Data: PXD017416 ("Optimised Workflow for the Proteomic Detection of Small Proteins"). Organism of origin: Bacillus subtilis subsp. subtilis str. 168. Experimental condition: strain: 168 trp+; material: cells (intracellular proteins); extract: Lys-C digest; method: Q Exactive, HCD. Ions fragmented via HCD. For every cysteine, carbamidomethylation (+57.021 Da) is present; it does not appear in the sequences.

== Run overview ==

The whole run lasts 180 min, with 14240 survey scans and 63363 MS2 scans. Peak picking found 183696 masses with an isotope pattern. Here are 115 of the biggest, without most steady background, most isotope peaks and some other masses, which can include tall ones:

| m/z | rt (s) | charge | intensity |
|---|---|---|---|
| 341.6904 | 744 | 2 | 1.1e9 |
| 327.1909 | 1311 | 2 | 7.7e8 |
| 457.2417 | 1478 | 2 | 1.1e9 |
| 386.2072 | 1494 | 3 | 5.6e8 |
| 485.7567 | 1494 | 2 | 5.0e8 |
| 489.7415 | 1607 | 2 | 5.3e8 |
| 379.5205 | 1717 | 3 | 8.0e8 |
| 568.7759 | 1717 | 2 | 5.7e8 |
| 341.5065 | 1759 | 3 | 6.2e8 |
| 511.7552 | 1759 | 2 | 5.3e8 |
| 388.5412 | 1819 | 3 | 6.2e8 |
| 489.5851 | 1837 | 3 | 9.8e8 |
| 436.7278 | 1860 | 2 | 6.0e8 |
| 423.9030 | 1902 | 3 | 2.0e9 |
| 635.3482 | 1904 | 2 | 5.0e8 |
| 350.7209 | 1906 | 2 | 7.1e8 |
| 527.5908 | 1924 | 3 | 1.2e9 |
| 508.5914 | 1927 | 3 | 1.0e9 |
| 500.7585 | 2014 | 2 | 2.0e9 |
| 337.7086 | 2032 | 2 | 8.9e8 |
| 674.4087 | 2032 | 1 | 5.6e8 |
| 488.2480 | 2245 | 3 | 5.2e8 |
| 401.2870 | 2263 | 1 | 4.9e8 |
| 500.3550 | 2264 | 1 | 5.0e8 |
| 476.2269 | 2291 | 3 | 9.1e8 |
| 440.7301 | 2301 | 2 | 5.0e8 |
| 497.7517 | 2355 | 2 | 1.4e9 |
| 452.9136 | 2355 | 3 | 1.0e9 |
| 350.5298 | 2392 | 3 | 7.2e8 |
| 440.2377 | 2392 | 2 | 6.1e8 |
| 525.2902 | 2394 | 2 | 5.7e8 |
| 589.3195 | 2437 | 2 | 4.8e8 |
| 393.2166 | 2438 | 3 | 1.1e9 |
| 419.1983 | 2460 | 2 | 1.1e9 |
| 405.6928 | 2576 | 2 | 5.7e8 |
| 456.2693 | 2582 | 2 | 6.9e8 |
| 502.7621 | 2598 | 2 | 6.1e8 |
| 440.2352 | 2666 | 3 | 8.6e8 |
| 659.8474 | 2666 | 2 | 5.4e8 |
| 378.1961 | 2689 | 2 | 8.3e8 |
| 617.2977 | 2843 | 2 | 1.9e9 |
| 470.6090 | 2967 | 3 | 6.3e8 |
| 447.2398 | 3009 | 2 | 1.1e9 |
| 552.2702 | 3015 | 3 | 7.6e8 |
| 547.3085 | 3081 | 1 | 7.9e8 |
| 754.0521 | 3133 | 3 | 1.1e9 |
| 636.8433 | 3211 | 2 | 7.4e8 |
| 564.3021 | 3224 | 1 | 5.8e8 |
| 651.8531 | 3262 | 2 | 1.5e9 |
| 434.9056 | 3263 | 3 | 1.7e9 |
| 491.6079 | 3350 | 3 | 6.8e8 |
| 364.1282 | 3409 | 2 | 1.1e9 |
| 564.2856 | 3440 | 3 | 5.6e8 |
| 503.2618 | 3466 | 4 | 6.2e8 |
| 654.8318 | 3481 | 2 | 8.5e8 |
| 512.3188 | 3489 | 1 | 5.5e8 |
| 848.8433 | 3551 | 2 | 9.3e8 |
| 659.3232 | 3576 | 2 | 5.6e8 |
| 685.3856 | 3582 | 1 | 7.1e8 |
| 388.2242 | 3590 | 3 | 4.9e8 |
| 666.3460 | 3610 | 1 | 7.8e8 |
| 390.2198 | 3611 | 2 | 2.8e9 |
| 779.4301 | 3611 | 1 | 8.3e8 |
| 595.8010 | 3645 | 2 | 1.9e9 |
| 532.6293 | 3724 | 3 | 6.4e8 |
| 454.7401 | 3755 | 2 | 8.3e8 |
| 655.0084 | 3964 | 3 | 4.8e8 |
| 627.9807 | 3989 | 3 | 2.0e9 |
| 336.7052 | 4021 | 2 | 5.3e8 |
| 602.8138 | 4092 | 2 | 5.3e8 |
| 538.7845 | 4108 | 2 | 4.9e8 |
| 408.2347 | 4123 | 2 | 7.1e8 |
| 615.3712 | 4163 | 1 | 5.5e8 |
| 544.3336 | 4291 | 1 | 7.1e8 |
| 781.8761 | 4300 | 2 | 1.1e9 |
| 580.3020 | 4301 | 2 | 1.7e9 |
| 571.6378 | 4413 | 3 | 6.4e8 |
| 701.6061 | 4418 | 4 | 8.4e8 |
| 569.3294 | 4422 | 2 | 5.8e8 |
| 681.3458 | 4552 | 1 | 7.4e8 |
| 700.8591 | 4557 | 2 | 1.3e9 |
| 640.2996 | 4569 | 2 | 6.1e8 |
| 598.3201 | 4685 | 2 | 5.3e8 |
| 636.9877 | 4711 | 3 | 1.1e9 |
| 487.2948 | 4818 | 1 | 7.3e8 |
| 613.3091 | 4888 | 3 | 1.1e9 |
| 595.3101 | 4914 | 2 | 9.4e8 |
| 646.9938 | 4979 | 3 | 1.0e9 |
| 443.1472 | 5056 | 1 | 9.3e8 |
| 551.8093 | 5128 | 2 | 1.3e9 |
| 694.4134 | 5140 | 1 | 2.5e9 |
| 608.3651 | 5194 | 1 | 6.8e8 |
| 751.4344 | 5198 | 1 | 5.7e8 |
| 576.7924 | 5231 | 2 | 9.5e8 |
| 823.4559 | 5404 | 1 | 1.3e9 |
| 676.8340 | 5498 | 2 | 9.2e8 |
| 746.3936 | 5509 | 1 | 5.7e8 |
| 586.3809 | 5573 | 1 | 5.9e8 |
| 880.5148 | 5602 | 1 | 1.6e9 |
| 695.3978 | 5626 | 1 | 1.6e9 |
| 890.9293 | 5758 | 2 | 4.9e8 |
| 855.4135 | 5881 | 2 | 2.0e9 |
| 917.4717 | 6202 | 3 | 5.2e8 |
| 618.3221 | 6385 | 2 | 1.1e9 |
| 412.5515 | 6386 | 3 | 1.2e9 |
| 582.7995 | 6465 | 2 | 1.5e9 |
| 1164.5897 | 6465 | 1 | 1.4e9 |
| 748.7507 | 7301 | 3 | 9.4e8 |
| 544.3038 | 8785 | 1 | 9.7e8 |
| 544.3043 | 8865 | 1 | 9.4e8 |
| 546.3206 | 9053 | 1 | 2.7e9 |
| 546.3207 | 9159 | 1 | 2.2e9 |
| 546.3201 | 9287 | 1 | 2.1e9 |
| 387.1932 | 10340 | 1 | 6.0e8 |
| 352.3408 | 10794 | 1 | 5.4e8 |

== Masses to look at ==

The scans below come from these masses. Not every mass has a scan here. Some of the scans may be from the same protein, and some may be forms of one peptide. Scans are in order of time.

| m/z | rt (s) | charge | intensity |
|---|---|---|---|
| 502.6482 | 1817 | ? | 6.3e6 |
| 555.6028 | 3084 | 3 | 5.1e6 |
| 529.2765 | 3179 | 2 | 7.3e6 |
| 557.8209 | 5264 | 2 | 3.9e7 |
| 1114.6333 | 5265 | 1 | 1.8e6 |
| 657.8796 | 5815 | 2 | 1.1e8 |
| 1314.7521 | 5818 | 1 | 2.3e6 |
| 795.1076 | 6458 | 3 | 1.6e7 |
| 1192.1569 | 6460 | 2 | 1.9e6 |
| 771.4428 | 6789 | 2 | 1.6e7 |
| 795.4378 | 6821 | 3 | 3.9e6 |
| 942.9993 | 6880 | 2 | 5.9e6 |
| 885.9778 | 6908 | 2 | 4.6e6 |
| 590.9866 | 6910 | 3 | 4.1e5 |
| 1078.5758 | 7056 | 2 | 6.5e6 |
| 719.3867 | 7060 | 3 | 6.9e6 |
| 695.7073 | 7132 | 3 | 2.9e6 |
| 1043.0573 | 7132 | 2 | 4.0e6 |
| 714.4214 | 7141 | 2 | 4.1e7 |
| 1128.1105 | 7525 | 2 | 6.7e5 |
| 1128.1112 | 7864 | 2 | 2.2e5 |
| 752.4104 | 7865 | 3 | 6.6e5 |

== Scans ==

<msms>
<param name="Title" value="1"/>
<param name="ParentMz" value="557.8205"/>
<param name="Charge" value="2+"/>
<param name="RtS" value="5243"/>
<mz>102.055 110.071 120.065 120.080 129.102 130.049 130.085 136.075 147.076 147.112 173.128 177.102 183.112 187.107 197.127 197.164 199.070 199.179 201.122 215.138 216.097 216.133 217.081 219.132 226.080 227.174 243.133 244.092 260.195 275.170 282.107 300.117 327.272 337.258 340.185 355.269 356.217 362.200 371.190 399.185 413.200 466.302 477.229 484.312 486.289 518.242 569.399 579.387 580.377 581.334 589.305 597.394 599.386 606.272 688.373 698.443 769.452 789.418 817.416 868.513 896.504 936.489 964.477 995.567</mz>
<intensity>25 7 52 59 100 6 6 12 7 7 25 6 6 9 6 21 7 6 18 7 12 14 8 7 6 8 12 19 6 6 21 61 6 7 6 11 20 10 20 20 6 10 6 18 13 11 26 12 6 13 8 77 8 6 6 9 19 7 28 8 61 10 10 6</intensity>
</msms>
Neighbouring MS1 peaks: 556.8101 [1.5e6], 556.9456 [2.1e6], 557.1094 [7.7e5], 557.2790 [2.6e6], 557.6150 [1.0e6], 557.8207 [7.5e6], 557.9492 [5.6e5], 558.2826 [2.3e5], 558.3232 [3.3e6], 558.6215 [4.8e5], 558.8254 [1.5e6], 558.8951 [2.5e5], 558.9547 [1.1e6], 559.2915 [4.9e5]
Match: KLLEIPSDVT (very strong)
Source protein: Large ribosomal subunit protein uL6 (rplF, P46898)
Peak identities: 597.394: b5; 896.504: b8; 300.117: internal-PSD; 120.065: y1; 569.399: a5; 102.055: y1-H2O; 282.107: internal-PSD-H2O; 399.185: internal-PSDV; 356.217: internal-LLE; 201.122: y2-H2O; 484.312: b4; 579.387: b5-H2O; 355.269: b3; 518.242: y5; 466.302: b4-H2O; 868.513: a8; 337.258: b3-H2O; 219.132: y2; 327.272: a3; 413.200: internal-IPSD; 340.185: internal-EIP; 995.567: b9

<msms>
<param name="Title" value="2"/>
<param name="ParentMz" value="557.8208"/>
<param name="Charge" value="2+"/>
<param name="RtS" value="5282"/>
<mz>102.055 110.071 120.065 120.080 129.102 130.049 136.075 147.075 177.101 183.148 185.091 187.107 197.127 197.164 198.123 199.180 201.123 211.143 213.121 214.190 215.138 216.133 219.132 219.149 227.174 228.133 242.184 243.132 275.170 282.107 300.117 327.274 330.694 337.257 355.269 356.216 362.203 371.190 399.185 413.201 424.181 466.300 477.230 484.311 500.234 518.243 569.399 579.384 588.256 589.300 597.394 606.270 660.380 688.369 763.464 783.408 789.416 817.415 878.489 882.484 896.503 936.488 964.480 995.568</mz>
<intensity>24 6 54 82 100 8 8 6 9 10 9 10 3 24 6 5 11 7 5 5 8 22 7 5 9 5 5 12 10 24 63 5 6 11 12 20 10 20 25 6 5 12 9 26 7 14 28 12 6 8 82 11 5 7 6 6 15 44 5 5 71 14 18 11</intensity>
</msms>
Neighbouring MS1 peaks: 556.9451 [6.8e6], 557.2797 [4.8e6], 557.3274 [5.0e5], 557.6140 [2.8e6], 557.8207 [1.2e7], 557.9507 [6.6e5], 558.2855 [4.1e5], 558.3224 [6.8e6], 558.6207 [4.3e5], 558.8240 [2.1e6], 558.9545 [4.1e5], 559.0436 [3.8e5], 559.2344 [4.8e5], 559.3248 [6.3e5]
Same precursor as scan 1. Shared peaks include scan 1's b3, b4, b5, b8, b9, y1, y2 and y5.
Match: KLLEIPSDVT (very strong)
Source protein: Large ribosomal subunit protein uL6 (rplF, P46898)
Peak identities: 597.394: b5; 896.503: b8; 300.117: internal-PSD; 120.065: y1; 569.399: a5; 484.311: b4; 399.185: internal-PSDV; 282.107: internal-PSD-H2O; 102.055: y1-H2O; 356.216: internal-LLE; 518.243: y5; 579.384: b5-H2O; 466.300: b4-H2O; 355.269: b3; 201.123: y2-H2O; 995.568: b9; 337.257: b3-H2O; 219.132: y2; 500.234: y5-H2O; 763.464: b7-H2O; 413.201: internal-IPSD; 242.184: b2; 327.274: a3; 214.190: a2; 878.489: b8-H2O

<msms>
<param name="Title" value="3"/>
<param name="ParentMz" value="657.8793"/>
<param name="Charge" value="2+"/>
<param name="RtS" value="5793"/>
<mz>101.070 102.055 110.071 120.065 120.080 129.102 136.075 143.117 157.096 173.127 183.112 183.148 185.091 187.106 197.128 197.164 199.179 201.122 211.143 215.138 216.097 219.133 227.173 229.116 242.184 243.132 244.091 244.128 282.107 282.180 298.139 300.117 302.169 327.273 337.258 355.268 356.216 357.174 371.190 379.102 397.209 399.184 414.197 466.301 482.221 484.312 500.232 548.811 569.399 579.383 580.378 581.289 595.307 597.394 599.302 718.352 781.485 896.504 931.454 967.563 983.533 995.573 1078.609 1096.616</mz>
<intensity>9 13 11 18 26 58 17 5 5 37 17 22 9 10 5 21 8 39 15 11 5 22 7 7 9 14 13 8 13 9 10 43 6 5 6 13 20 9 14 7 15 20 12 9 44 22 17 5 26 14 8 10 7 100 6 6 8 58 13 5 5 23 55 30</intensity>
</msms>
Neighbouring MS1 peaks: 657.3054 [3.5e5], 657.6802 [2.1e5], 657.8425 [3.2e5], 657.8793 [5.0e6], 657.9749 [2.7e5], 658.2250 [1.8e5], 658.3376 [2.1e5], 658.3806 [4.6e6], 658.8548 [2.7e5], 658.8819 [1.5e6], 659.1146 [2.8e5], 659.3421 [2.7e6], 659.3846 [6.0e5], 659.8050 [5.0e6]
Compared with scan 2, this peptide measures about 200.12 Da heavier. The peaks in common include scan 2's b2, b3, b4, b5, b8, b9, y1 and y2. Shifted by that mass: that scan's y5 to 718.352 (y7 here).
Match: KLLEIPSDVTVT (very strong)
Source protein: Large ribosomal subunit protein uL6 (rplF, P46898)
Peak identities: 597.394: b5; 896.504: b8; 1078.609: b10-H2O; 300.117: internal-PSD; 201.122: y2-H2O; 1096.616: b10; 569.399: a5; 995.573: b9; 484.312: b4; 183.148: internal-IP-CO; 219.133: y2; 356.216: internal-LLE; 399.184: internal-PSDV; 120.065: y1; 500.232: internal-PSDVT; 211.143: internal-IP; 243.132: internal-LE; 579.383: b5-H2O; 282.107: internal-PSD-H2O; 102.055: y1-H2O; 355.268: b3; 215.138: internal-LE-CO; 185.091: internal-PS; 466.301: b4-H2O; 242.184: b2; 781.485: b7; 199.179: internal-LL-CO; 227.173: internal-LL; 718.352: y7; 599.302: internal-PSDVTV; 302.169: y3-H2O; 337.258: b3-H2O; 548.811: b10(2+); 327.273: a3; 157.096: internal-PS-CO

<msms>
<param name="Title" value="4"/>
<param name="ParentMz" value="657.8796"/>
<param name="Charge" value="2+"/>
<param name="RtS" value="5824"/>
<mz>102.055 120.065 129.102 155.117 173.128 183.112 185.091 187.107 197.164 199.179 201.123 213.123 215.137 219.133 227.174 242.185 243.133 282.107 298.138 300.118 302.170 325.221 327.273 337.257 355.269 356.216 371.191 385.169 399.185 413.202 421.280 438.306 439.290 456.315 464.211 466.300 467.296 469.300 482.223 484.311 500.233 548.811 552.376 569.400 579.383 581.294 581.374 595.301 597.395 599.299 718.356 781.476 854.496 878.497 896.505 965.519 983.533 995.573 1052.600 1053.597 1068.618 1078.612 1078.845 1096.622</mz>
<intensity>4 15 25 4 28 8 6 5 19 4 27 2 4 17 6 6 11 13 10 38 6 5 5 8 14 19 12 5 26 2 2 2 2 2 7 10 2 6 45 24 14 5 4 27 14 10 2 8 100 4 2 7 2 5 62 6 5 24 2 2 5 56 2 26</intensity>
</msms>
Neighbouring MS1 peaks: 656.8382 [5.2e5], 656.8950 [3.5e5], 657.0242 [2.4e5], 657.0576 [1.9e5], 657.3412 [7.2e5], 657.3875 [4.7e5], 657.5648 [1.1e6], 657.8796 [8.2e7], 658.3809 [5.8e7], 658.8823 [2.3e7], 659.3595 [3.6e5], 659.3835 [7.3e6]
Same precursor as scan 3. Shared peaks include scan 3's b7, b8, b9, b10, b10(2+), y1, y2 and y7.
Match: KLLEIPSDVTVT (very strong)
Source protein: Large ribosomal subunit protein uL6 (rplF, P46898)
Peak identities: 597.395: b5; 896.505: b8; 1078.612: b10-H2O; 300.118: internal-PSD; 201.123: y2-H2O; 569.400: a5; 1096.622: b10; 399.185: internal-PSDV; 484.311: b4; 995.573: b9; 356.216: internal-LLE; 219.133: y2; 120.065: y1; 500.233: internal-PSDVT; 579.383: b5-H2O; 355.269: b3; 282.107: internal-PSD-H2O; 243.133: internal-LE; 466.300: b4-H2O; 337.257: b3-H2O; 781.476: b7; 185.091: internal-PS; 227.174: internal-LL; 469.300: internal-LLEI; 242.185: b2; 302.170: y3-H2O; 327.273: a3; 548.811: b10(2+); 1068.618: a10; 878.497: b8-H2O; 599.299: internal-PSDVTV; 199.179: internal-LL-CO; 102.055: y1-H2O; 215.137: internal-LE-CO; 456.315: a4; 413.202: internal-IPSD; 718.356: y7

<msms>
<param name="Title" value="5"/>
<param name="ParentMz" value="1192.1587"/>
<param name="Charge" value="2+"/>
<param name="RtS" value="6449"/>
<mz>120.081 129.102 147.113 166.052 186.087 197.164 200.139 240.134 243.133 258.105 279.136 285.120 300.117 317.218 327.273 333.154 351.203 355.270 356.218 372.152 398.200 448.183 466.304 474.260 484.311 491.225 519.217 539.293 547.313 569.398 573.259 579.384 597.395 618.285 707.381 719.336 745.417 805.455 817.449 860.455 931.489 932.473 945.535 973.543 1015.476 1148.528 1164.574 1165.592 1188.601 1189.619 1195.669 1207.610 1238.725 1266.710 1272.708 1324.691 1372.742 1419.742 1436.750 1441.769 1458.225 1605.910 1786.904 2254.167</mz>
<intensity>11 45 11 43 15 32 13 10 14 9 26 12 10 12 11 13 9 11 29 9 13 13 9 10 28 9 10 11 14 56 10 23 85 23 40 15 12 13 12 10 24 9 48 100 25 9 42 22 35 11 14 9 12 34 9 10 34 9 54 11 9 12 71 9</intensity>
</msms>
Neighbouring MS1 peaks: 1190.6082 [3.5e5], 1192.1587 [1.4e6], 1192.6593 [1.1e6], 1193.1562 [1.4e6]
Relative to scan 4, the neutral mass is about 1068.56 Da heavier. The peaks in common include that scan's b3, b4 and b5. Shifted by that mass: that scan's y1 to 1188.601 (y11 here), y7 to 1786.904 (y17 here).
Match: KLLEIPSDVTVTLNDNNTVAVK (strong)
Source protein: Large ribosomal subunit protein uL6 (rplF, P46898)
Peak identities: 597.395: b5; 1786.904: y17; 569.398: a5; 129.102: y1-H2O; 1188.601: y11; 356.218: internal-LLE; 484.311: b4; 579.384: b5-H2O; 317.218: y3; 745.417: y7; 327.273: a3; 147.113: y1; 355.270: b3; 300.117: internal-PSD; 860.455: y8; 466.304: b4-H2O

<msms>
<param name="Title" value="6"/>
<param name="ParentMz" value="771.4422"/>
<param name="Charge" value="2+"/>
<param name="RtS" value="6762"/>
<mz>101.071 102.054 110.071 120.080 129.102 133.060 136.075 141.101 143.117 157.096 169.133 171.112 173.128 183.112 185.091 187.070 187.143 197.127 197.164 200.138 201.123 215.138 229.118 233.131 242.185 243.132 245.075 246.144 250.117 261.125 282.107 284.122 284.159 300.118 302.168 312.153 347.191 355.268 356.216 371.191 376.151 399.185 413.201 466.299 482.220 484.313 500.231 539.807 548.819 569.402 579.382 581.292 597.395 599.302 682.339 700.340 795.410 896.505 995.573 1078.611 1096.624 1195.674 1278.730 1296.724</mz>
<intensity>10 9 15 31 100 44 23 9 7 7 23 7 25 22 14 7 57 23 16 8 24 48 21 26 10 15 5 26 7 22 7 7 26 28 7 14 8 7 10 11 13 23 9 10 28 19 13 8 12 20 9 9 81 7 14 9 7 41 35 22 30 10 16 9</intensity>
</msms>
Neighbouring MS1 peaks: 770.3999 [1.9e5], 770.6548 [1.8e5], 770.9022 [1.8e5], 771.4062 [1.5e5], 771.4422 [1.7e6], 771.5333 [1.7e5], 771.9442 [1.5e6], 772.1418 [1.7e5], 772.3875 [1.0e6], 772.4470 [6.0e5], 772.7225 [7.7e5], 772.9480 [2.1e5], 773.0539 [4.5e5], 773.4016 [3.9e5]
Relative to scan 4, the neutral mass is about 227.13 Da heavier. Recurring here: that scan's b2, b3, b4, b5, b8, b9, b10 and b10(2+). Shifted by that mass: scan 4's y1 to 347.191 (y3 here).
Match: KLLEIPSDVTVTLN (very strong)
Source protein: Large ribosomal subunit protein uL6 (rplF, P46898)
Peak identities: 597.395: b5; 133.060: y1; 896.505: b8; 995.573: b9; 1096.624: b10; 300.118: internal-PSD; 246.144: y2; 284.159: internal-TVT-H2O; 399.185: internal-PSDV; 1078.611: b10-H2O; 229.118: y2-NH3; 569.402: a5; 484.313: b4; 1278.730: b12-H2O; 500.231: internal-PSDVT; 548.819: b10(2+); 356.216: internal-LLE; 242.185: b2; 466.299: b4-H2O; 102.054: immonium E; 579.382: b5-H2O; 413.201: internal-IPSD; 1296.724: b12; 539.807: b10-H2O(2+); 347.191: y3; 282.107: internal-PSD-H2O; 599.302: internal-PSDVTV; 302.168: internal-TVT; 355.268: b3

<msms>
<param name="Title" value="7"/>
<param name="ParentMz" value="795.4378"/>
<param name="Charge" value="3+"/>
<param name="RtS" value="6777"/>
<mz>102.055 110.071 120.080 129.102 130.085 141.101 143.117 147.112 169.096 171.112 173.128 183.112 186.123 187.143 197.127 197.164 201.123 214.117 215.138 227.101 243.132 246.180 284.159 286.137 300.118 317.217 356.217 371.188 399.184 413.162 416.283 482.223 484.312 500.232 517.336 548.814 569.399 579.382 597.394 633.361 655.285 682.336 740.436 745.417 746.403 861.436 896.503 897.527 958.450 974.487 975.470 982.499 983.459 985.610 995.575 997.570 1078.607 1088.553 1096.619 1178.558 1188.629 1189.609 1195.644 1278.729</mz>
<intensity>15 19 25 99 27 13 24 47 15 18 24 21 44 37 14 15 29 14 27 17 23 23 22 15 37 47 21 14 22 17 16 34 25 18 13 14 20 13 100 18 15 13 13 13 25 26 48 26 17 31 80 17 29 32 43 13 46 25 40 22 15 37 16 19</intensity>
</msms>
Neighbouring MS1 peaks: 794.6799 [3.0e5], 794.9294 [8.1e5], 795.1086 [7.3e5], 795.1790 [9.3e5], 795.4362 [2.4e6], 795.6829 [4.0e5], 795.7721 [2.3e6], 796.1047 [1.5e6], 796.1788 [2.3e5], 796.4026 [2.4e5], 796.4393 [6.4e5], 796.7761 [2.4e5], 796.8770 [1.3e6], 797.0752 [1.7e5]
Relative to scan 5, this peptide measures about 0.99 Da heavier. The peaks in common include that scan's b4, b5, y1 and y3. Moved by the same mass: scan 5's y7 to 746.403, y8 to 861.436, y11 to 1189.609.
Match: KLLEIPSDVTVTLNDNN[Deamidated]TVAVK (weak); alternatively KLLEIPSDVTVTLNDN[Deamidated]NTVAVK (weak)
Source protein: Large ribosomal subunit protein uL6 (rplF, P46898)
Peak identities, assuming the first: 597.394: b5; 129.102: y1-H2O; 975.470: y9; 896.503: b8; 147.112: y1; 317.217: y3; 1078.607: b10-H2O; 995.575: b9; 1096.619: b10; 187.143: internal-TL-CO; 1189.609: y11; 300.118: internal-PSD; 201.123: internal-VT; 130.085: y1-NH3; 215.138: internal-TL; 861.436: y8; 746.403: y7; 1088.553: y10; 484.312: b4; 173.128: internal-VT-CO; 143.117: internal-VA-CO; 246.180: y2; 243.132: internal-LE; 399.184: internal-PSDV; 356.217: internal-LLE; 183.112: internal-VT-H2O; 569.399: a5; 1278.729: b12-H2O; 171.112: internal-VA; 500.232: internal-PSDVT; 958.450: y9-NH3; 416.283: y4; 102.055: immonium E; 197.127: internal-TL-H2O; 548.814: b10(2+); 517.336: y5; 579.382: b5-H2O

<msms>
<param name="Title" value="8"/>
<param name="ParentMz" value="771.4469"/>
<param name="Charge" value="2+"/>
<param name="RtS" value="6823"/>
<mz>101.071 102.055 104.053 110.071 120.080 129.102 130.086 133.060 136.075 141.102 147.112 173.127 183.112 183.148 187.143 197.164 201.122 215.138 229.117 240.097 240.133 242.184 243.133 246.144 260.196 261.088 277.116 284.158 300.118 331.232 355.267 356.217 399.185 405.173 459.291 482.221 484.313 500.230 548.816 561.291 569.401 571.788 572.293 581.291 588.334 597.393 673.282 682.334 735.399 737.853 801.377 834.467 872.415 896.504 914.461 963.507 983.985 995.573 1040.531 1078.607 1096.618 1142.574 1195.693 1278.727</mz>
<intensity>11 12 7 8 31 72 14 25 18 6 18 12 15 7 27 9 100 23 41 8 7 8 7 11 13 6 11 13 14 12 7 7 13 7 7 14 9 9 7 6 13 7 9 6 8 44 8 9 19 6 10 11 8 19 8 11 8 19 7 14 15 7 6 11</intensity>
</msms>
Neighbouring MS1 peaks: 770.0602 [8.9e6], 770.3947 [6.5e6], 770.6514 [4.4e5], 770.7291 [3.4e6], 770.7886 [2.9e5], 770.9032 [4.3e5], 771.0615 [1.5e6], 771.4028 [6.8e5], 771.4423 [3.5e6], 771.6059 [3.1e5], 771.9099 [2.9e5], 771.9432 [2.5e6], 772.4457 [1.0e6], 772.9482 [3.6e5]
The same precursor as scan 6. The peaks in common include scan 6's b4, b5, b8, b9, b10, b10(2+), y1 and y2.
Match: KLLEIPSDVTVTLN (strong)
Source protein: Large ribosomal subunit protein uL6 (rplF, P46898)
Peak identities: 597.393: b5; 229.117: y2-NH3; 133.060: y1; 896.504: b8; 995.573: b9; 1096.618: b10; 300.118: internal-PSD; 1078.607: b10-H2O; 569.401: a5; 399.185: internal-PSDV; 102.055: immonium E; 246.144: y2; 1278.727: b12-H2O; 484.313: b4; 500.230: internal-PSDVT; 242.184: b2; 356.217: internal-LLE; 548.816: b10(2+); 355.267: b3; 1195.693: b11

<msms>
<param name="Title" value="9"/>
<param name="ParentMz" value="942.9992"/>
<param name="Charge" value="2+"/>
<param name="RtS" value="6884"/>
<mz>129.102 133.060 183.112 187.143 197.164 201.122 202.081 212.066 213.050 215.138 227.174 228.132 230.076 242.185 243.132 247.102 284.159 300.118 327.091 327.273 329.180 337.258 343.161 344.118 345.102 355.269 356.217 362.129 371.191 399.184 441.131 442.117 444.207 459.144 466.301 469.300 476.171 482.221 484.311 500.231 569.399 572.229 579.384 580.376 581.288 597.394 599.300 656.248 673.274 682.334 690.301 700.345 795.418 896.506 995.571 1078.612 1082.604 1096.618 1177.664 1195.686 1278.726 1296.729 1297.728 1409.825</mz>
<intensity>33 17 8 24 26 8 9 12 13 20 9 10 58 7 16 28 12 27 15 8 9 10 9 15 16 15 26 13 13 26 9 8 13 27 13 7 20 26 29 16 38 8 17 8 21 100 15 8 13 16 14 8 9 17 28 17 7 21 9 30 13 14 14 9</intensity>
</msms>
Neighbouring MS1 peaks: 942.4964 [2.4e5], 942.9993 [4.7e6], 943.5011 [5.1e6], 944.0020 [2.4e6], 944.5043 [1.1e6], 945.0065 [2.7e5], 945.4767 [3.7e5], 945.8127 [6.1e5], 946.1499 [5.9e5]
Relative to scan 8, this peptide measures about 343.10 Da heavier. Shared peaks include scan 8's b3, b4, b5, b8, b9, b10, b11 and y1.
Match: KLLEIPSDVTVTLNDNN (very strong)
Source protein: Large ribosomal subunit protein uL6 (rplF, P46898)
Peak identities: 597.394: b5; 230.076: y2-NH3; 569.399: a5; 1195.686: b11; 484.311: b4; 247.102: y2; 995.571: b9; 300.118: internal-PSD; 459.144: y4-NH3; 399.184: internal-PSDV; 356.217: internal-LLE; 187.143: internal-TL-CO; 1096.618: b10; 215.138: internal-TL; 476.171: y4; 133.060: y1; 579.384: b5-H2O; 896.506: b8; 1078.612: b10-H2O; 345.102: y3-NH3; 243.132: internal-LE; 500.231: internal-PSDVT; 344.118: y3-H2O; 355.269: b3; 599.300: internal-PSDVTV; 1297.728: b12 isotope; 690.301: y6; 1296.729: b12; 673.274: y6-NH3; 466.301: b4-H2O; 444.207: internal-TLND; 362.129: y3; 1278.726: b12-H2O; 337.258: b3-H2O; 228.132: internal-LN; 1409.825: b13; 329.180: internal-TLN; 343.161: internal-LND; 227.174: internal-LL; 327.273: a3; 572.229: y5-NH3; 183.112: internal-VT-H2O; 201.122: internal-VT; 469.300: internal-LLEI; 242.185: b2

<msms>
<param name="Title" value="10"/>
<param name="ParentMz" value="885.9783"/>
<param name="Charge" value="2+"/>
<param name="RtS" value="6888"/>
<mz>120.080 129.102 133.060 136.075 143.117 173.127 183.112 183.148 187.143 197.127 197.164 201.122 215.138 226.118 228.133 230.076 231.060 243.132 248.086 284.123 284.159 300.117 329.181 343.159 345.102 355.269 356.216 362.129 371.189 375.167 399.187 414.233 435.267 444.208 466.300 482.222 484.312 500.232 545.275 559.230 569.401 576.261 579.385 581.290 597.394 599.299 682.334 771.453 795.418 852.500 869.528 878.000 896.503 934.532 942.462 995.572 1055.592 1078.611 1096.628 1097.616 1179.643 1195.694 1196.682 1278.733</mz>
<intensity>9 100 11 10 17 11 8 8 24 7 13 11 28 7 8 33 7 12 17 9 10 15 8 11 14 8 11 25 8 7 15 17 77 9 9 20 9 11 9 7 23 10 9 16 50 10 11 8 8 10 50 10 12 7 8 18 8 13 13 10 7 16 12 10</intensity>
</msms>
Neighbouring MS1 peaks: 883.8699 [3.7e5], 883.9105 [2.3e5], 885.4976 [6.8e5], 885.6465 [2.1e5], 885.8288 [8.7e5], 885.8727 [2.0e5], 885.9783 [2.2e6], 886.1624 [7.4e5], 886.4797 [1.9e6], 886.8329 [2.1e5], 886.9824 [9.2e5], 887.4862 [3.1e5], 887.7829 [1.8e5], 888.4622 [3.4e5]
Compared with scan 9, this peptide measures about 114.04 Da lighter. Shared peaks include that scan's b3, b4, b5, b8, b9, b10, b11 and y1. Moved by the same mass: scan 9's y3 to 248.086 (y2 here), y4 to 362.129 (y3 here), y6 to 576.261 (y5 here).
Match: KLLEIPSDVTVTLNDN (very strong)
Source protein: Large ribosomal subunit protein uL6 (rplF, P46898)
Peak identities: 597.394: b5; 230.076: y2-H2O; 362.129: y3; 569.401: a5; 995.572: b9; 248.086: y2; 1195.694: b11; 399.187: internal-PSDV; 300.117: internal-PSD; 345.102: y3-NH3; 1096.628: b10; 1078.611: b10-H2O; 896.503: b8; 500.232: internal-PSDVT; 133.060: y1; 343.159: internal-LND; 356.216: internal-LLE; 1278.733: b12-H2O; 599.299: internal-PSDVTV; 576.261: y5; 579.385: b5-H2O; 444.208: internal-TLND; 466.300: b4-H2O; 484.312: b4; 355.269: b3; 329.181: internal-TLN; 231.060: y2-NH3; 559.230: y5-NH3

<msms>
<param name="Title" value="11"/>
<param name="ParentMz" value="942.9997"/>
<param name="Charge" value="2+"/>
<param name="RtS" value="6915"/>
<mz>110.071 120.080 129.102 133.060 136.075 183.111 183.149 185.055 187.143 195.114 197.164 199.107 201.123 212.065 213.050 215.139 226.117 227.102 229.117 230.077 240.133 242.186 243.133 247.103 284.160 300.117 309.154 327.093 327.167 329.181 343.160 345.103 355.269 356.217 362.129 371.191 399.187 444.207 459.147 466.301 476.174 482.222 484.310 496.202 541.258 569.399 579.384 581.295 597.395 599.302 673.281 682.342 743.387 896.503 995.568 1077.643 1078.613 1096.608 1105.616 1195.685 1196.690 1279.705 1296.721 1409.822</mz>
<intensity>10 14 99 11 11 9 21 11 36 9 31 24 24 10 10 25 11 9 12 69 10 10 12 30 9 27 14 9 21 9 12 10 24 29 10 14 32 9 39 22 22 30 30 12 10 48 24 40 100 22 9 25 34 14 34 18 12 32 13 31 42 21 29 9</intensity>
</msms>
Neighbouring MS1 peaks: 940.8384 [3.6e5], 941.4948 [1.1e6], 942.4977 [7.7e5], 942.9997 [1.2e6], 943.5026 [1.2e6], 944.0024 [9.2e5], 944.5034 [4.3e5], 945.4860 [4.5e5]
The same precursor as scan 9. The peaks in common include that scan's b10, b11, b12, b13, y1, y2, y3 and y4.
Match: KLLEIPSDVTVTLNDNN (very strong)
Source protein: Large ribosomal subunit protein uL6 (rplF, P46898)
Peak identities: 597.395: b5; 230.077: y2-NH3; 569.399: a5; 1196.690: b11 isotope; 459.147: y4-NH3; 187.143: internal-TL-CO; 995.568: b9; 399.187: internal-PSDV; 1096.608: b10; 1195.685: b11; 247.103: y2; 484.310: b4; 1296.721: b12; 356.217: internal-LLE; 300.117: internal-PSD; 215.139: internal-TL; 355.269: b3; 201.123: internal-VT; 579.384: b5-H2O; 476.174: y4; 466.301: b4-H2O; 599.302: internal-PSDVTV; 1279.705: b12-NH3; 896.503: b8; 343.160: internal-LND; 1078.613: b10-H2O; 243.133: internal-LE; 133.060: y1; 345.103: y3-NH3; 362.129: y3; 242.186: b2; 329.181: internal-TLN; 444.207: internal-TLND; 673.281: y6-NH3; 183.111: internal-VT-H2O; 1409.822: b13

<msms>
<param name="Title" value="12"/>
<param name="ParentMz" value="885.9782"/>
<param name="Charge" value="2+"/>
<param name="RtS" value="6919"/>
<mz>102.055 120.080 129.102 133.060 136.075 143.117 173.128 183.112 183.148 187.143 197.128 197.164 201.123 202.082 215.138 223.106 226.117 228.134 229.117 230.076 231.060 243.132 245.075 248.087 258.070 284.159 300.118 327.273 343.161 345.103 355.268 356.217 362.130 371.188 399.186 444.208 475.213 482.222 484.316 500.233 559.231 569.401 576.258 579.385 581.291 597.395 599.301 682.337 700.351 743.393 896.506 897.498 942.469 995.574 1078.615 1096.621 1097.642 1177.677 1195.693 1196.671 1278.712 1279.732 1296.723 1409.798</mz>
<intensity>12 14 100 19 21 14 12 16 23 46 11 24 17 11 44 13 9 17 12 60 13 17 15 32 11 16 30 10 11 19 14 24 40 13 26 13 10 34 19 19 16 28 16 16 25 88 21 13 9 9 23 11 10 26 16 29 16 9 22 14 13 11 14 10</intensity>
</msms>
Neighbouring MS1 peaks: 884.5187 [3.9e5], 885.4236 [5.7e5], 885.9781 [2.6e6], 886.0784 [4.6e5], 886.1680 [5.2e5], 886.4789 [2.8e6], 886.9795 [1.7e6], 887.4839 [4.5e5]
The same precursor as scan 10. Shared peaks include that scan's b8, b9, b10, b11, y1, y2, y3 and y5.
Match: KLLEIPSDVTVTLNDN (very strong)
Source protein: Large ribosomal subunit protein uL6 (rplF, P46898)
Peak identities: 597.395: b5; 230.076: y2-H2O; 187.143: internal-TL-CO; 215.138: internal-TL; 362.130: y3; 248.087: y2; 300.118: internal-PSD; 1096.621: b10; 569.401: a5; 399.186: internal-PSDV; 995.574: b9; 356.217: internal-LLE; 896.506: b8; 1195.693: b11; 599.301: internal-PSDVTV; 500.233: internal-PSDVT; 133.060: y1; 484.316: b4; 345.103: y3-NH3; 243.132: internal-LE; 201.123: internal-VT; 228.134: internal-LN; 183.112: internal-VT-H2O; 579.385: b5-H2O; 1078.615: b10-H2O; 559.231: y5-NH3; 576.258: y5; 355.268: b3; 231.060: y2-NH3; 444.208: internal-TLND; 173.128: internal-VT-CO; 102.055: immonium E; 343.161: internal-LND; 197.128: internal-TL-H2O; 327.273: a3; 475.213: y4; 1177.677: b11-H2O

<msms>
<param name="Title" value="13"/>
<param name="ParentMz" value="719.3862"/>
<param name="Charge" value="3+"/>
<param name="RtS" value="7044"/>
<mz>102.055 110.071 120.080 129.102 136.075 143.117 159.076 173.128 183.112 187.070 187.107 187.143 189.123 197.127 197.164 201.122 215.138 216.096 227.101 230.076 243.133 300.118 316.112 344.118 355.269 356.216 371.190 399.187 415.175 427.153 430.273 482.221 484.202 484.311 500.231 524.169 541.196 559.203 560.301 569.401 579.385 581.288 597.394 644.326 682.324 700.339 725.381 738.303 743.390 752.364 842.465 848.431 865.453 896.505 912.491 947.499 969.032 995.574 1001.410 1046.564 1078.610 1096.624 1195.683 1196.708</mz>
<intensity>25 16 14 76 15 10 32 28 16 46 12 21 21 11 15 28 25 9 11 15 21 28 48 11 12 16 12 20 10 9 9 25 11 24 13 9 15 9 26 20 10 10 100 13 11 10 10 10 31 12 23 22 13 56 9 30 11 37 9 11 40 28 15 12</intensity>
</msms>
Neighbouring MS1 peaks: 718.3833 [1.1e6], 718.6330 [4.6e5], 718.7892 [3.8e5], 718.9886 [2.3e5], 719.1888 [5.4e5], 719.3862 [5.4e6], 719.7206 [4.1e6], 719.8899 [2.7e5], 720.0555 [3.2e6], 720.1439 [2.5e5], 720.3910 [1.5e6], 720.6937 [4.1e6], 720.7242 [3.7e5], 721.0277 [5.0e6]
Relative to scan 5, the neutral mass is about 227.17 Da lighter. Recurring here: that scan's b3, b4 and b5.
Match: KLLEIPSDVTVTLNDNNTVA (strong)
Source protein: Large ribosomal subunit protein uL6 (rplF, P46898)
Peak identities: 597.394: b5; 896.505: b8; 1078.610: b10-H2O; 995.574: b9; 300.118: internal-PSD; 1096.624: b10; 102.055: immonium E; 484.311: b4; 189.123: y2; 399.187: internal-PSDV; 569.401: a5; 356.216: internal-LLE; 1195.683: b11; 500.231: internal-PSDVT; 355.269: b3; 344.118: internal-NDN; 579.385: b5-H2O

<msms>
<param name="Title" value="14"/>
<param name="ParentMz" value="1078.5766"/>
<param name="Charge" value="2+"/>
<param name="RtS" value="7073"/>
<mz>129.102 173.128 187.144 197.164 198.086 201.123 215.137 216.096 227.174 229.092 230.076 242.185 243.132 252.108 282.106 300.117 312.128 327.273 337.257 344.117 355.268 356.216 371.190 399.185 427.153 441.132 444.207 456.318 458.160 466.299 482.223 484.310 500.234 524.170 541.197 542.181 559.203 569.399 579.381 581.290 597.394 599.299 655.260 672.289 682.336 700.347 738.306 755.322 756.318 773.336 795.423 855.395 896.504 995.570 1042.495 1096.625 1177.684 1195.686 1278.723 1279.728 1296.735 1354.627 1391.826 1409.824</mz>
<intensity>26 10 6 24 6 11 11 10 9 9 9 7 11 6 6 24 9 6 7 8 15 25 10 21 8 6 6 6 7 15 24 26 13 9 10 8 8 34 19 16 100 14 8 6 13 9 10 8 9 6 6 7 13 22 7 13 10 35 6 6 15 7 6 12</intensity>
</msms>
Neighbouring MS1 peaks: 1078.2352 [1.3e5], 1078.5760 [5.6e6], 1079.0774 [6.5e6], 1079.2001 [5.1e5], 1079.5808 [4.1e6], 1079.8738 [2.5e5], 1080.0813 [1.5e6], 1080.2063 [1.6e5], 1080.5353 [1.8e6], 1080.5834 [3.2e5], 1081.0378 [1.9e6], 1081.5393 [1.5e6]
The same neutral mass as scan 13, at another charge and at about the same time. Recurring here: scan 13's b3, b4, b5, b8, b9, b10 and b11.
Match: KLLEIPSDVTVTLNDNNTVA (very strong)
Source protein: Large ribosomal subunit protein uL6 (rplF, P46898)
Peak identities: 597.394: b5; 1195.686: b11; 569.399: a5; 484.310: b4; 356.216: internal-LLE; 300.117: internal-PSD; 995.570: b9; 399.185: internal-PSDV; 579.381: b5-H2O; 1296.735: b12; 466.299: b4-H2O; 355.268: b3; 599.299: internal-PSDVTV; 500.234: internal-PSDVT; 896.504: b8; 1096.625: b10; 1409.824: b13; 1177.684: b11-H2O; 344.117: internal-NDN; 242.185: b2; 337.257: b3-H2O; 458.160: internal-NDNN; 327.273: a3; 456.318: a4; 282.106: internal-PSD-H2O; 1279.728: b12-H2O isotope; 444.207: internal-TLND; 1278.723: b12-H2O

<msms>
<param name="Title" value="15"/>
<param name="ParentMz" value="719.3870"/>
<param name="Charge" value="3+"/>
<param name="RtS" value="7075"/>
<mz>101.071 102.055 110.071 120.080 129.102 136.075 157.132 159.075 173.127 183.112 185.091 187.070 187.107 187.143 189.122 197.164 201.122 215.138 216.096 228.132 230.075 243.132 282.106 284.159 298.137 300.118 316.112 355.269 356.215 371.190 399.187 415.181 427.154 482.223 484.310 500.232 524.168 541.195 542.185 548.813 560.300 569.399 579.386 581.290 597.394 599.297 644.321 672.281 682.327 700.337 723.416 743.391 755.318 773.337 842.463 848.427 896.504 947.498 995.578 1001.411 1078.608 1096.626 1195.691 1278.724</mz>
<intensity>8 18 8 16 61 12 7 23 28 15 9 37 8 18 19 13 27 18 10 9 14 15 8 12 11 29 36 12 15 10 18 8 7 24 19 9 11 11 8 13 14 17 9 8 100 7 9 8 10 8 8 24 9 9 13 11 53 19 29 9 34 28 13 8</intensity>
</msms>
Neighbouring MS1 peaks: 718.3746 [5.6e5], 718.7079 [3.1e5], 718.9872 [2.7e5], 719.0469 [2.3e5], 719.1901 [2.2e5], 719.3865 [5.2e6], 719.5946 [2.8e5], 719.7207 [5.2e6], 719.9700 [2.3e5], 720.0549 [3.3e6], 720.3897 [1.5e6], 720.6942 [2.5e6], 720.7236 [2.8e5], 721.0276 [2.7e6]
The same neutral mass as scan 14, at another charge and at about the same time. Shared peaks include that scan's b3, b4, b5, b8, b9, b10 and b11.
Match: KLLEIPSDVTVTLNDNNTVA (strong)
Source protein: Large ribosomal subunit protein uL6 (rplF, P46898)
Peak identities: 597.394: b5; 896.504: b8; 1078.608: b10-H2O; 995.578: b9; 300.118: internal-PSD; 1096.626: b10; 189.122: y2; 484.310: b4; 399.187: internal-PSDV; 102.055: immonium E; 569.399: a5; 356.215: internal-LLE; 548.813: b10(2+); 1195.691: b11; 355.269: b3; 500.232: internal-PSDVT; 579.386: b5-H2O; 282.106: internal-PSD-H2O; 1278.724: b12-H2O; 599.297: internal-PSDVTV

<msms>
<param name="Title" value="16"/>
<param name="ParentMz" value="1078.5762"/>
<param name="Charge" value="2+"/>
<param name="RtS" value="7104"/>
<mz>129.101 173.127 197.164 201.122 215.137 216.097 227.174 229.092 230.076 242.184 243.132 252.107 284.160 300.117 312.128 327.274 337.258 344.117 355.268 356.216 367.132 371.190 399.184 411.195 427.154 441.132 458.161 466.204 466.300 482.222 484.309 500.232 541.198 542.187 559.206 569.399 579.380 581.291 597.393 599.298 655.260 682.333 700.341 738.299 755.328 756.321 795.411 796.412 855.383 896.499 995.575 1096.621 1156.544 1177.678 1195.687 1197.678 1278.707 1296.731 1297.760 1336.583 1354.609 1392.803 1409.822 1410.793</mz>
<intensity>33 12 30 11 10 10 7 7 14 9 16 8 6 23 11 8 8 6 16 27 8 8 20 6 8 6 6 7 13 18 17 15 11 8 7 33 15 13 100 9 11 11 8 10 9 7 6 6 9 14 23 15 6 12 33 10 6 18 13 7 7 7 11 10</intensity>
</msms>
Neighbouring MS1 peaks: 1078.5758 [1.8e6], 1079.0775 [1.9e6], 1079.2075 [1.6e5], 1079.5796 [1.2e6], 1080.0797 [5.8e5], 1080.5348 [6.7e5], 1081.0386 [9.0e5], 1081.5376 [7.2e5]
Same precursor as scan 14. The peaks in common include that scan's b4, b5, b8, b9, b10, b11, b12 and b13.
Match: KLLEIPSDVTVTLNDNNTVA (very strong)
Source protein: Large ribosomal subunit protein uL6 (rplF, P46898)
Peak identities: 597.393: b5; 569.399: a5; 1195.687: b11; 356.216: internal-LLE; 300.117: internal-PSD; 995.575: b9; 399.184: internal-PSDV; 1296.731: b12; 484.309: b4; 355.268: b3; 579.380: b5-H2O; 1096.621: b10; 500.232: internal-PSDVT; 896.499: b8; 466.300: b4-H2O; 1177.678: b11-H2O; 1409.822: b13; 242.184: b2; 599.298: internal-PSDVTV; 327.274: a3; 337.258: b3-H2O; 1392.803: b13-NH3; 1278.707: b12-H2O; 344.117: internal-NDN; 458.161: internal-NDNN

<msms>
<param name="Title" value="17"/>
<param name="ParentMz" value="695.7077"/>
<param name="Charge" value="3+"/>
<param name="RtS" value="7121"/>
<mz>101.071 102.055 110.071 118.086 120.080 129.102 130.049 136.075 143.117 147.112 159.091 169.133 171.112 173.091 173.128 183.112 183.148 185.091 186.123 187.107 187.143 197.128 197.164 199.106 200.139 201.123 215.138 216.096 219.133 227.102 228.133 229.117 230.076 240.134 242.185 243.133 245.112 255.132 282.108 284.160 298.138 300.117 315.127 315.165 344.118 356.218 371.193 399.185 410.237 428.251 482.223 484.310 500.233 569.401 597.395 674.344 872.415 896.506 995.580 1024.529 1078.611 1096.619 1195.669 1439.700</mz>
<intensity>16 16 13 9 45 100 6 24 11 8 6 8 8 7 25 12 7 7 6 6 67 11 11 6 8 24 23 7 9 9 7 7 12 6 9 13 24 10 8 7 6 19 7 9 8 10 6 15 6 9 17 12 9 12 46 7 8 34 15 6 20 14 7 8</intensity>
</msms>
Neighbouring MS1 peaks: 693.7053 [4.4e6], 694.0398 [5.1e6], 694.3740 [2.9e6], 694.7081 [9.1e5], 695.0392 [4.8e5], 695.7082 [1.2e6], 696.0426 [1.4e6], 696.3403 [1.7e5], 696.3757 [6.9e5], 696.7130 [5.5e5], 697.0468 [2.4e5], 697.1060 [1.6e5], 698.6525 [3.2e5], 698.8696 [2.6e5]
Relative to scan 13, the neutral mass is about 71.04 Da lighter. Shared peaks include that scan's b4, b5, b8, b9 and b10. Shifted by that mass: scan 13's y2 to 118.086 (y1 here).
Match: KLLEIPSDVTVTLNDNNTV (very strong)
Source protein: Large ribosomal subunit protein uL6 (rplF, P46898)
Peak identities: 597.395: b5; 896.506: b8; 201.123: y2-H2O; 1078.611: b10-H2O; 300.117: internal-PSD; 102.055: immonium E; 995.580: b9; 399.185: internal-PSDV; 1096.619: b10; 569.401: a5; 484.310: b4; 356.218: internal-LLE; 118.086: y1; 428.251: internal-VTLN; 315.165: y3-H2O; 500.233: internal-PSDVT; 242.185: b2; 219.133: y2; 282.108: internal-PSD-H2O; 169.133: b3-H2O(2+); 872.415: y8-H2O; 344.118: internal-NDN

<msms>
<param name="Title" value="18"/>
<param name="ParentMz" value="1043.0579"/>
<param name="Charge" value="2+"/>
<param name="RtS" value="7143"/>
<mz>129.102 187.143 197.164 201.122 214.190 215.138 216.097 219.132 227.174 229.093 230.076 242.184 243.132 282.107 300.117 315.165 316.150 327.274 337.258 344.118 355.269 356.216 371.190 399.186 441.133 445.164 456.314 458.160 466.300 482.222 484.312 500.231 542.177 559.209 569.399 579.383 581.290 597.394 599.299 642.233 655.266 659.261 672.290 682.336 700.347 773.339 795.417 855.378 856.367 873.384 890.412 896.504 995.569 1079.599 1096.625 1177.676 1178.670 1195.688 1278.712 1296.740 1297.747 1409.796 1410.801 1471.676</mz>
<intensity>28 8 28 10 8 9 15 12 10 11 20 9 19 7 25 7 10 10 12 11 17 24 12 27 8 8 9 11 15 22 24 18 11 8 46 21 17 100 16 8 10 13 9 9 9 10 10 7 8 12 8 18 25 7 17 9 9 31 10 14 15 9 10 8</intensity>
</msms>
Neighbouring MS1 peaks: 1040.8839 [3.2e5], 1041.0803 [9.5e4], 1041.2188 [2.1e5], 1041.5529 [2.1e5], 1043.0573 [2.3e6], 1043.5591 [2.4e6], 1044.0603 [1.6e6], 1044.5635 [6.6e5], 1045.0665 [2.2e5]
The same neutral mass as scan 17, in a different charge state and at about the same time. The peaks in common include scan 17's b2, b4, b5, b8, b9, b10 and y2.
Match: KLLEIPSDVTVTLNDNNTV (very strong)
Source protein: Large ribosomal subunit protein uL6 (rplF, P46898)
Peak identities: 597.394: b5; 569.399: a5; 1195.688: b11; 399.186: internal-PSDV; 995.569: b9; 300.117: internal-PSD; 356.216: internal-LLE; 484.312: b4; 579.383: b5-H2O; 230.076: internal-ND; 243.132: internal-LE; 896.504: b8; 500.231: internal-PSDVT; 1096.625: b10; 355.269: b3; 599.299: internal-PSDVTV; 1297.747: b12 isotope; 216.097: internal-NT; 466.300: b4-H2O; 1296.740: b12; 659.261: y6-NH3; 337.258: b3-H2O; 219.132: y2; 873.384: y8-NH3; 344.118: internal-NDN; 229.093: internal-NN; 458.160: internal-NDNN; 201.122: y2-H2O; 1410.801: b13 isotope; 316.150: y3-NH3; 1278.712: b12-H2O; 327.274: a3; 227.174: internal-LL; 242.184: b2; 1409.796: b13; 215.138: internal-TL; 1178.670: b11-NH3; 1177.676: b11-H2O; 456.314: a4; 445.164: internal-DNNT; 214.190: a2; 890.412: y8; 187.143: internal-TL-CO; 1471.676: y14-NH3; 282.107: internal-PSD-H2O; 315.165: y3-H2O; 1079.599: b10-NH3

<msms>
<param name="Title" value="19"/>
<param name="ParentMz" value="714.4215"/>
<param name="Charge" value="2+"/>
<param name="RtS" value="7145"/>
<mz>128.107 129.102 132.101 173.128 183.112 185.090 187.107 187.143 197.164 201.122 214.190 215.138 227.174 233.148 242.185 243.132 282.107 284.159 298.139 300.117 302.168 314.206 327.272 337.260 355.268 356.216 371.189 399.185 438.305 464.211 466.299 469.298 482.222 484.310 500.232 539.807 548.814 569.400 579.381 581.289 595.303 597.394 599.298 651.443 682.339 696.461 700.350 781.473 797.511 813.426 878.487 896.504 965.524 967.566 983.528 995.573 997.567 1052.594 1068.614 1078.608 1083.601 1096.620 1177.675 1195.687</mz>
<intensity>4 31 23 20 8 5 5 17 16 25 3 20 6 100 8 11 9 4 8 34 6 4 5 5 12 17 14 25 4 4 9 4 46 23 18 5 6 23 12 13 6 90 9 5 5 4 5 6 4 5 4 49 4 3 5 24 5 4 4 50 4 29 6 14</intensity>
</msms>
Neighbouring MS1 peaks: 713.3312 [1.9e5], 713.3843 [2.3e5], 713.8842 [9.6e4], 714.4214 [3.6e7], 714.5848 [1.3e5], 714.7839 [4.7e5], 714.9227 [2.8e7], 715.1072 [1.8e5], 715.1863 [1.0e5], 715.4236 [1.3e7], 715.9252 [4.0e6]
Compared with scan 4, this peptide measures about 113.08 Da heavier. Shared peaks include that scan's b3, b4, b5, b7, b8, b9, b10 and b10(2+). Moved by the same mass: that scan's y1 to 233.148 (y2 here).
Match: KLLEIPSDVTVTL (very strong)
Source protein: Large ribosomal subunit protein uL6 (rplF, P46898)
Peak identities: 233.148: y2; 597.394: b5; 1078.608: b10-H2O; 896.504: b8; 300.117: internal-PSD; 1096.620: b10; 399.185: internal-PSDV; 201.122: internal-VT; 995.573: b9; 484.310: b4; 569.400: a5; 132.101: y1; 215.138: y2-H2O; 173.128: internal-VT-CO; 500.232: internal-PSDVT; 356.216: internal-LLE; 1195.687: b11; 355.268: b3; 579.381: b5-H2O; 243.132: internal-LE; 599.298: internal-PSDVTV; 466.299: b4-H2O; 282.107: internal-PSD-H2O; 183.112: internal-VT-H2O; 242.185: b2; 302.168: internal-TVT; 548.814: b10(2+); 1177.675: b11-H2O; 781.473: b7; 227.174: internal-LL; 539.807: b10-H2O(2+); 813.426: y8-H2O; 185.090: internal-PS; 337.260: b3-H2O; 327.272: a3; 469.298: internal-LLEI; 284.159: internal-TVT-H2O; 314.206: y3-H2O; 878.487: b8-H2O; 214.190: a2

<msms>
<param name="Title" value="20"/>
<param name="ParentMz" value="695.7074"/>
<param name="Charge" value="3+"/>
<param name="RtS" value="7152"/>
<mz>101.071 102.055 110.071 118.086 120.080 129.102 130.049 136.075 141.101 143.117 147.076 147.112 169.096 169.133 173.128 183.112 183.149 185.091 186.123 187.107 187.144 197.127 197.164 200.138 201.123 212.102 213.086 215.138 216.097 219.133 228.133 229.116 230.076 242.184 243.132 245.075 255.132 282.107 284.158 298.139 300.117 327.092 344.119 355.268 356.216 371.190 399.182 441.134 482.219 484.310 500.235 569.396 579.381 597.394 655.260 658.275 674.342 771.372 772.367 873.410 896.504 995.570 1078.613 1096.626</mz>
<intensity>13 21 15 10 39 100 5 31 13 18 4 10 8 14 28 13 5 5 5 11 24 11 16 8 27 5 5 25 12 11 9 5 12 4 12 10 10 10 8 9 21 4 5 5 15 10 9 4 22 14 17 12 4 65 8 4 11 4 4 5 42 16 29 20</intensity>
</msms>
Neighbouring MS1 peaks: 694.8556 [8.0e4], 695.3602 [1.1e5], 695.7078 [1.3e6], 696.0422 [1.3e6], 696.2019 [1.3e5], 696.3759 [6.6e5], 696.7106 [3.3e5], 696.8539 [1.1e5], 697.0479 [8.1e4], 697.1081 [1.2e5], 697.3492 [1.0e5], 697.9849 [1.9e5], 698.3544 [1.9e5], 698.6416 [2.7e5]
The same neutral mass as scan 18, in a different charge state and at about the same time. Recurring here: that scan's b2, b3, b4, b5, b8, b9, b10 and y2.
Match: KLLEIPSDVTVTLNDNNTV (very strong)
Source protein: Large ribosomal subunit protein uL6 (rplF, P46898)
Peak identities: 597.394: b5; 896.504: b8; 1078.613: b10-H2O; 201.123: y2-H2O; 102.055: immonium E; 300.117: internal-PSD; 1096.626: b10; 500.235: internal-PSDVT; 995.570: b9; 356.216: internal-LLE; 169.133: b3-H2O(2+); 484.310: b4; 569.396: a5; 219.133: y2; 118.086: y1; 282.107: internal-PSD-H2O; 344.119: internal-NDN; 355.268: b3; 658.275: y6-H2O; 242.184: b2; 579.381: b5-H2O

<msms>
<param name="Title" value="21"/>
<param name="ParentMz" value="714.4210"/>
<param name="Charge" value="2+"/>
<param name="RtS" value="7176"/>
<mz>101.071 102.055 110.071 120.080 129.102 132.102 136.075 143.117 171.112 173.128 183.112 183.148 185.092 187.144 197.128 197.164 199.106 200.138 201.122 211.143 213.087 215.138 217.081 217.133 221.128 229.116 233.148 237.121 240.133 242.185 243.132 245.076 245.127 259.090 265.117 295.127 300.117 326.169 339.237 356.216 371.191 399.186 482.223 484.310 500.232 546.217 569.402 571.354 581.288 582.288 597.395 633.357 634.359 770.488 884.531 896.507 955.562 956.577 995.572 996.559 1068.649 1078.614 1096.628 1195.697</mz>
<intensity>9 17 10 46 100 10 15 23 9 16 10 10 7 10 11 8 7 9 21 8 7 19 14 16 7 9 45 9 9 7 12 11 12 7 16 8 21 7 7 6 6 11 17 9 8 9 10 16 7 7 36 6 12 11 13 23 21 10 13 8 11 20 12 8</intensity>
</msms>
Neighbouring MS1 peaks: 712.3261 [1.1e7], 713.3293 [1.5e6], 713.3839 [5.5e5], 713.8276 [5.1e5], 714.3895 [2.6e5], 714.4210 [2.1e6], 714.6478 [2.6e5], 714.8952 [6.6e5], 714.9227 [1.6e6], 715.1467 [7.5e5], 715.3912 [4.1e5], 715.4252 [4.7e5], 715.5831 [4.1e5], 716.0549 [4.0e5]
The same precursor as scan 19. Shared peaks include scan 19's b4, b5, b8, b9, b10, b11, y1 and y2.
Match: KLLEIPSDVTVTL (very strong)
Source protein: Large ribosomal subunit protein uL6 (rplF, P46898)
Peak identities: 233.148: y2; 597.395: b5; 896.507: b8; 300.117: internal-PSD; 1078.614: b10-H2O; 215.138: y2-H2O; 102.055: immonium E; 995.572: b9; 1096.628: b10; 399.186: internal-PSDV; 569.402: a5; 132.102: y1; 484.310: b4; 1195.697: b11; 500.232: internal-PSDVT; 242.185: b2; 356.216: internal-LLE

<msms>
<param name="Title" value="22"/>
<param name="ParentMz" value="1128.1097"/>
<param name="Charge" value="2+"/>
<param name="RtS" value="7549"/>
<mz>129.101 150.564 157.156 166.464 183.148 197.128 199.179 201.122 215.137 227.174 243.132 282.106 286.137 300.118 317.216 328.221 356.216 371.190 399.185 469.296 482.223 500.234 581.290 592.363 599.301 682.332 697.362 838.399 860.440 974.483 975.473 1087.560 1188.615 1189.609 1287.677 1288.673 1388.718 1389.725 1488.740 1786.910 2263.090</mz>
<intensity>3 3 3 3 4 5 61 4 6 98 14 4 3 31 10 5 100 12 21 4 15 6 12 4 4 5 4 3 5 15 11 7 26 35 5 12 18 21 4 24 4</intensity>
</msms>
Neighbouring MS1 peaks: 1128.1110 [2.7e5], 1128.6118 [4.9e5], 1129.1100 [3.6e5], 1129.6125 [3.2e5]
Compared with scan 5, this peptide measures about 128.10 Da lighter. Recurring here: that scan's y3, y8, y11 and y17. Shifted by that mass: that scan's b3 to 227.174 (b2 here), b4 to 356.216 (b3 here), b5 to 469.296 (b4 here).
Match: LLEIPSDVTVTLNDNNTVAVK (very strong)
Source protein: Large ribosomal subunit protein uL6 (rplF, P46898)
Peak identities: 356.216: b3; 227.174: b2; 199.179: a2; 1189.609: y11 isotope; 300.118: internal-PSD; 1188.615: y11; 1786.910: y17; 1389.725: y13 isotope; 399.185: internal-PSDV; 1388.718: y13; 974.483: y9; 243.132: internal-LE; 317.216: y3; 1087.560: y10; 500.234: internal-PSDVT; 215.137: internal-TL; 197.128: internal-TL-H2O; 860.440: y8; 1287.677: y12; 328.221: a3; 469.296: b4; 282.106: internal-PSD-H2O; 599.301: internal-PSDVTV; 201.122: internal-VT; 129.101: y1-H2O

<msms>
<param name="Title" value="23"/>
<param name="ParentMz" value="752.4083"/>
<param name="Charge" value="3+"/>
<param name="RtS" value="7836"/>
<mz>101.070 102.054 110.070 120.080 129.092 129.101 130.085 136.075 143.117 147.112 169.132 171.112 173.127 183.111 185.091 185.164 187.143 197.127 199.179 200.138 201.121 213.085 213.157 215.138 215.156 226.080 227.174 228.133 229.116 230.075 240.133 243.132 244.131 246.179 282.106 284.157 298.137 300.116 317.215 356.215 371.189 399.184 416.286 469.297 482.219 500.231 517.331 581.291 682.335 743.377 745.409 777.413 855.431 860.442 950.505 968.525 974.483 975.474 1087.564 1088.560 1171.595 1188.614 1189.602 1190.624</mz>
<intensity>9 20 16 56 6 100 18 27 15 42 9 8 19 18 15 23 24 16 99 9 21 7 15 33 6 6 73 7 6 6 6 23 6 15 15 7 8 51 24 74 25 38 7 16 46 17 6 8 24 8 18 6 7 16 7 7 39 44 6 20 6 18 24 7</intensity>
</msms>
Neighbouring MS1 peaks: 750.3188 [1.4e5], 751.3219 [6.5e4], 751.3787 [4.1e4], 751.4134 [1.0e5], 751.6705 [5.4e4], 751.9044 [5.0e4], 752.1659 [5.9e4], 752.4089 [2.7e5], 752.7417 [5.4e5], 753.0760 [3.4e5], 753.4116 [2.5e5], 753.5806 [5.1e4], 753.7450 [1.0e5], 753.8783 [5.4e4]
The same neutral mass as scan 22, in a different charge state, but 5 min later. Recurring here: scan 22's b2, b3, b4, y3, y8, y9, y10 and y11.
Match: LLEIPSDVTVTLNDNNTVAVK (very strong)
Source protein: Large ribosomal subunit protein uL6 (rplF, P46898)
Peak identities: 129.101: y1-H2O; 199.179: a2; 356.215: b3; 227.174: b2; 300.116: internal-PSD; 147.112: y1; 974.483: y9; 399.184: internal-PSDV; 317.215: y3; 102.054: immonium E; 745.409: y7; 1188.614: y11; 130.085: y1-NH3; 500.231: internal-PSDVT; 860.442: y8; 469.297: b4; 246.179: y2; 282.106: internal-PSD-H2O; 968.525: b9; 950.505: y18(2+); 416.286: y4; 1171.595: y11-NH3; 1087.564: y10; 517.331: y5

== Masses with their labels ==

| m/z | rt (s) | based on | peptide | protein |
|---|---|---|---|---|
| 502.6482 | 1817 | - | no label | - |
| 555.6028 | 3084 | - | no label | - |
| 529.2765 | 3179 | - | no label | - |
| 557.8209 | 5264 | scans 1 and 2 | KLLEIPSDVT | rplF |
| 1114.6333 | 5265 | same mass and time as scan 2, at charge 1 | KLLEIPSDVT | rplF |
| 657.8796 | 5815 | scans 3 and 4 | KLLEIPSDVTVT | rplF |
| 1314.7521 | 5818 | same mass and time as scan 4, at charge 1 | KLLEIPSDVTVT | rplF |
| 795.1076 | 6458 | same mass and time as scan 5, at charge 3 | KLLEIPSDVTVTLNDNNTVAVK | rplF |
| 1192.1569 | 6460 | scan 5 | KLLEIPSDVTVTLNDNNTVAVK | rplF |
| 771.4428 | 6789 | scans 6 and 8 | KLLEIPSDVTVTLN | rplF |
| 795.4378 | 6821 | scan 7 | KLLEIPSDVTVTLNDNN[Deamidated]TVAVK (site uncertain) | rplF |
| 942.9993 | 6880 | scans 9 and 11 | KLLEIPSDVTVTLNDNN | rplF |
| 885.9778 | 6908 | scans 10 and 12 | KLLEIPSDVTVTLNDN | rplF |
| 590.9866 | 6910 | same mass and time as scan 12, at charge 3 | KLLEIPSDVTVTLNDN | rplF |
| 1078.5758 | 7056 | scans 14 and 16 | KLLEIPSDVTVTLNDNNTVA | rplF |
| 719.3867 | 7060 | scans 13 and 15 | KLLEIPSDVTVTLNDNNTVA | rplF |
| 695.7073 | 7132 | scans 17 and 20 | KLLEIPSDVTVTLNDNNTV | rplF |
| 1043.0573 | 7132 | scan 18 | KLLEIPSDVTVTLNDNNTV | rplF |
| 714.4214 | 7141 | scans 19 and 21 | KLLEIPSDVTVTL | rplF |
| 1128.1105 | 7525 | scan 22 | LLEIPSDVTVTLNDNNTVAVK | rplF |
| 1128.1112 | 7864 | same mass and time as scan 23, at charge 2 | LLEIPSDVTVTLNDNNTVAVK | rplF |
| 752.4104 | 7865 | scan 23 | LLEIPSDVTVTLNDNNTVAVK | rplF |

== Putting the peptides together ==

- Scans 1, 2, 3, 4, 5, 6, 7, 8, 9, 10, 11, 12, 13, 14, 15, 16, 17, 18, 19, 20, 21, 22 and 23: 10 peptides of Large ribosomal subunit protein uL6 (rplF, P46898). These scans cover residues 7-28 of its 179 residues.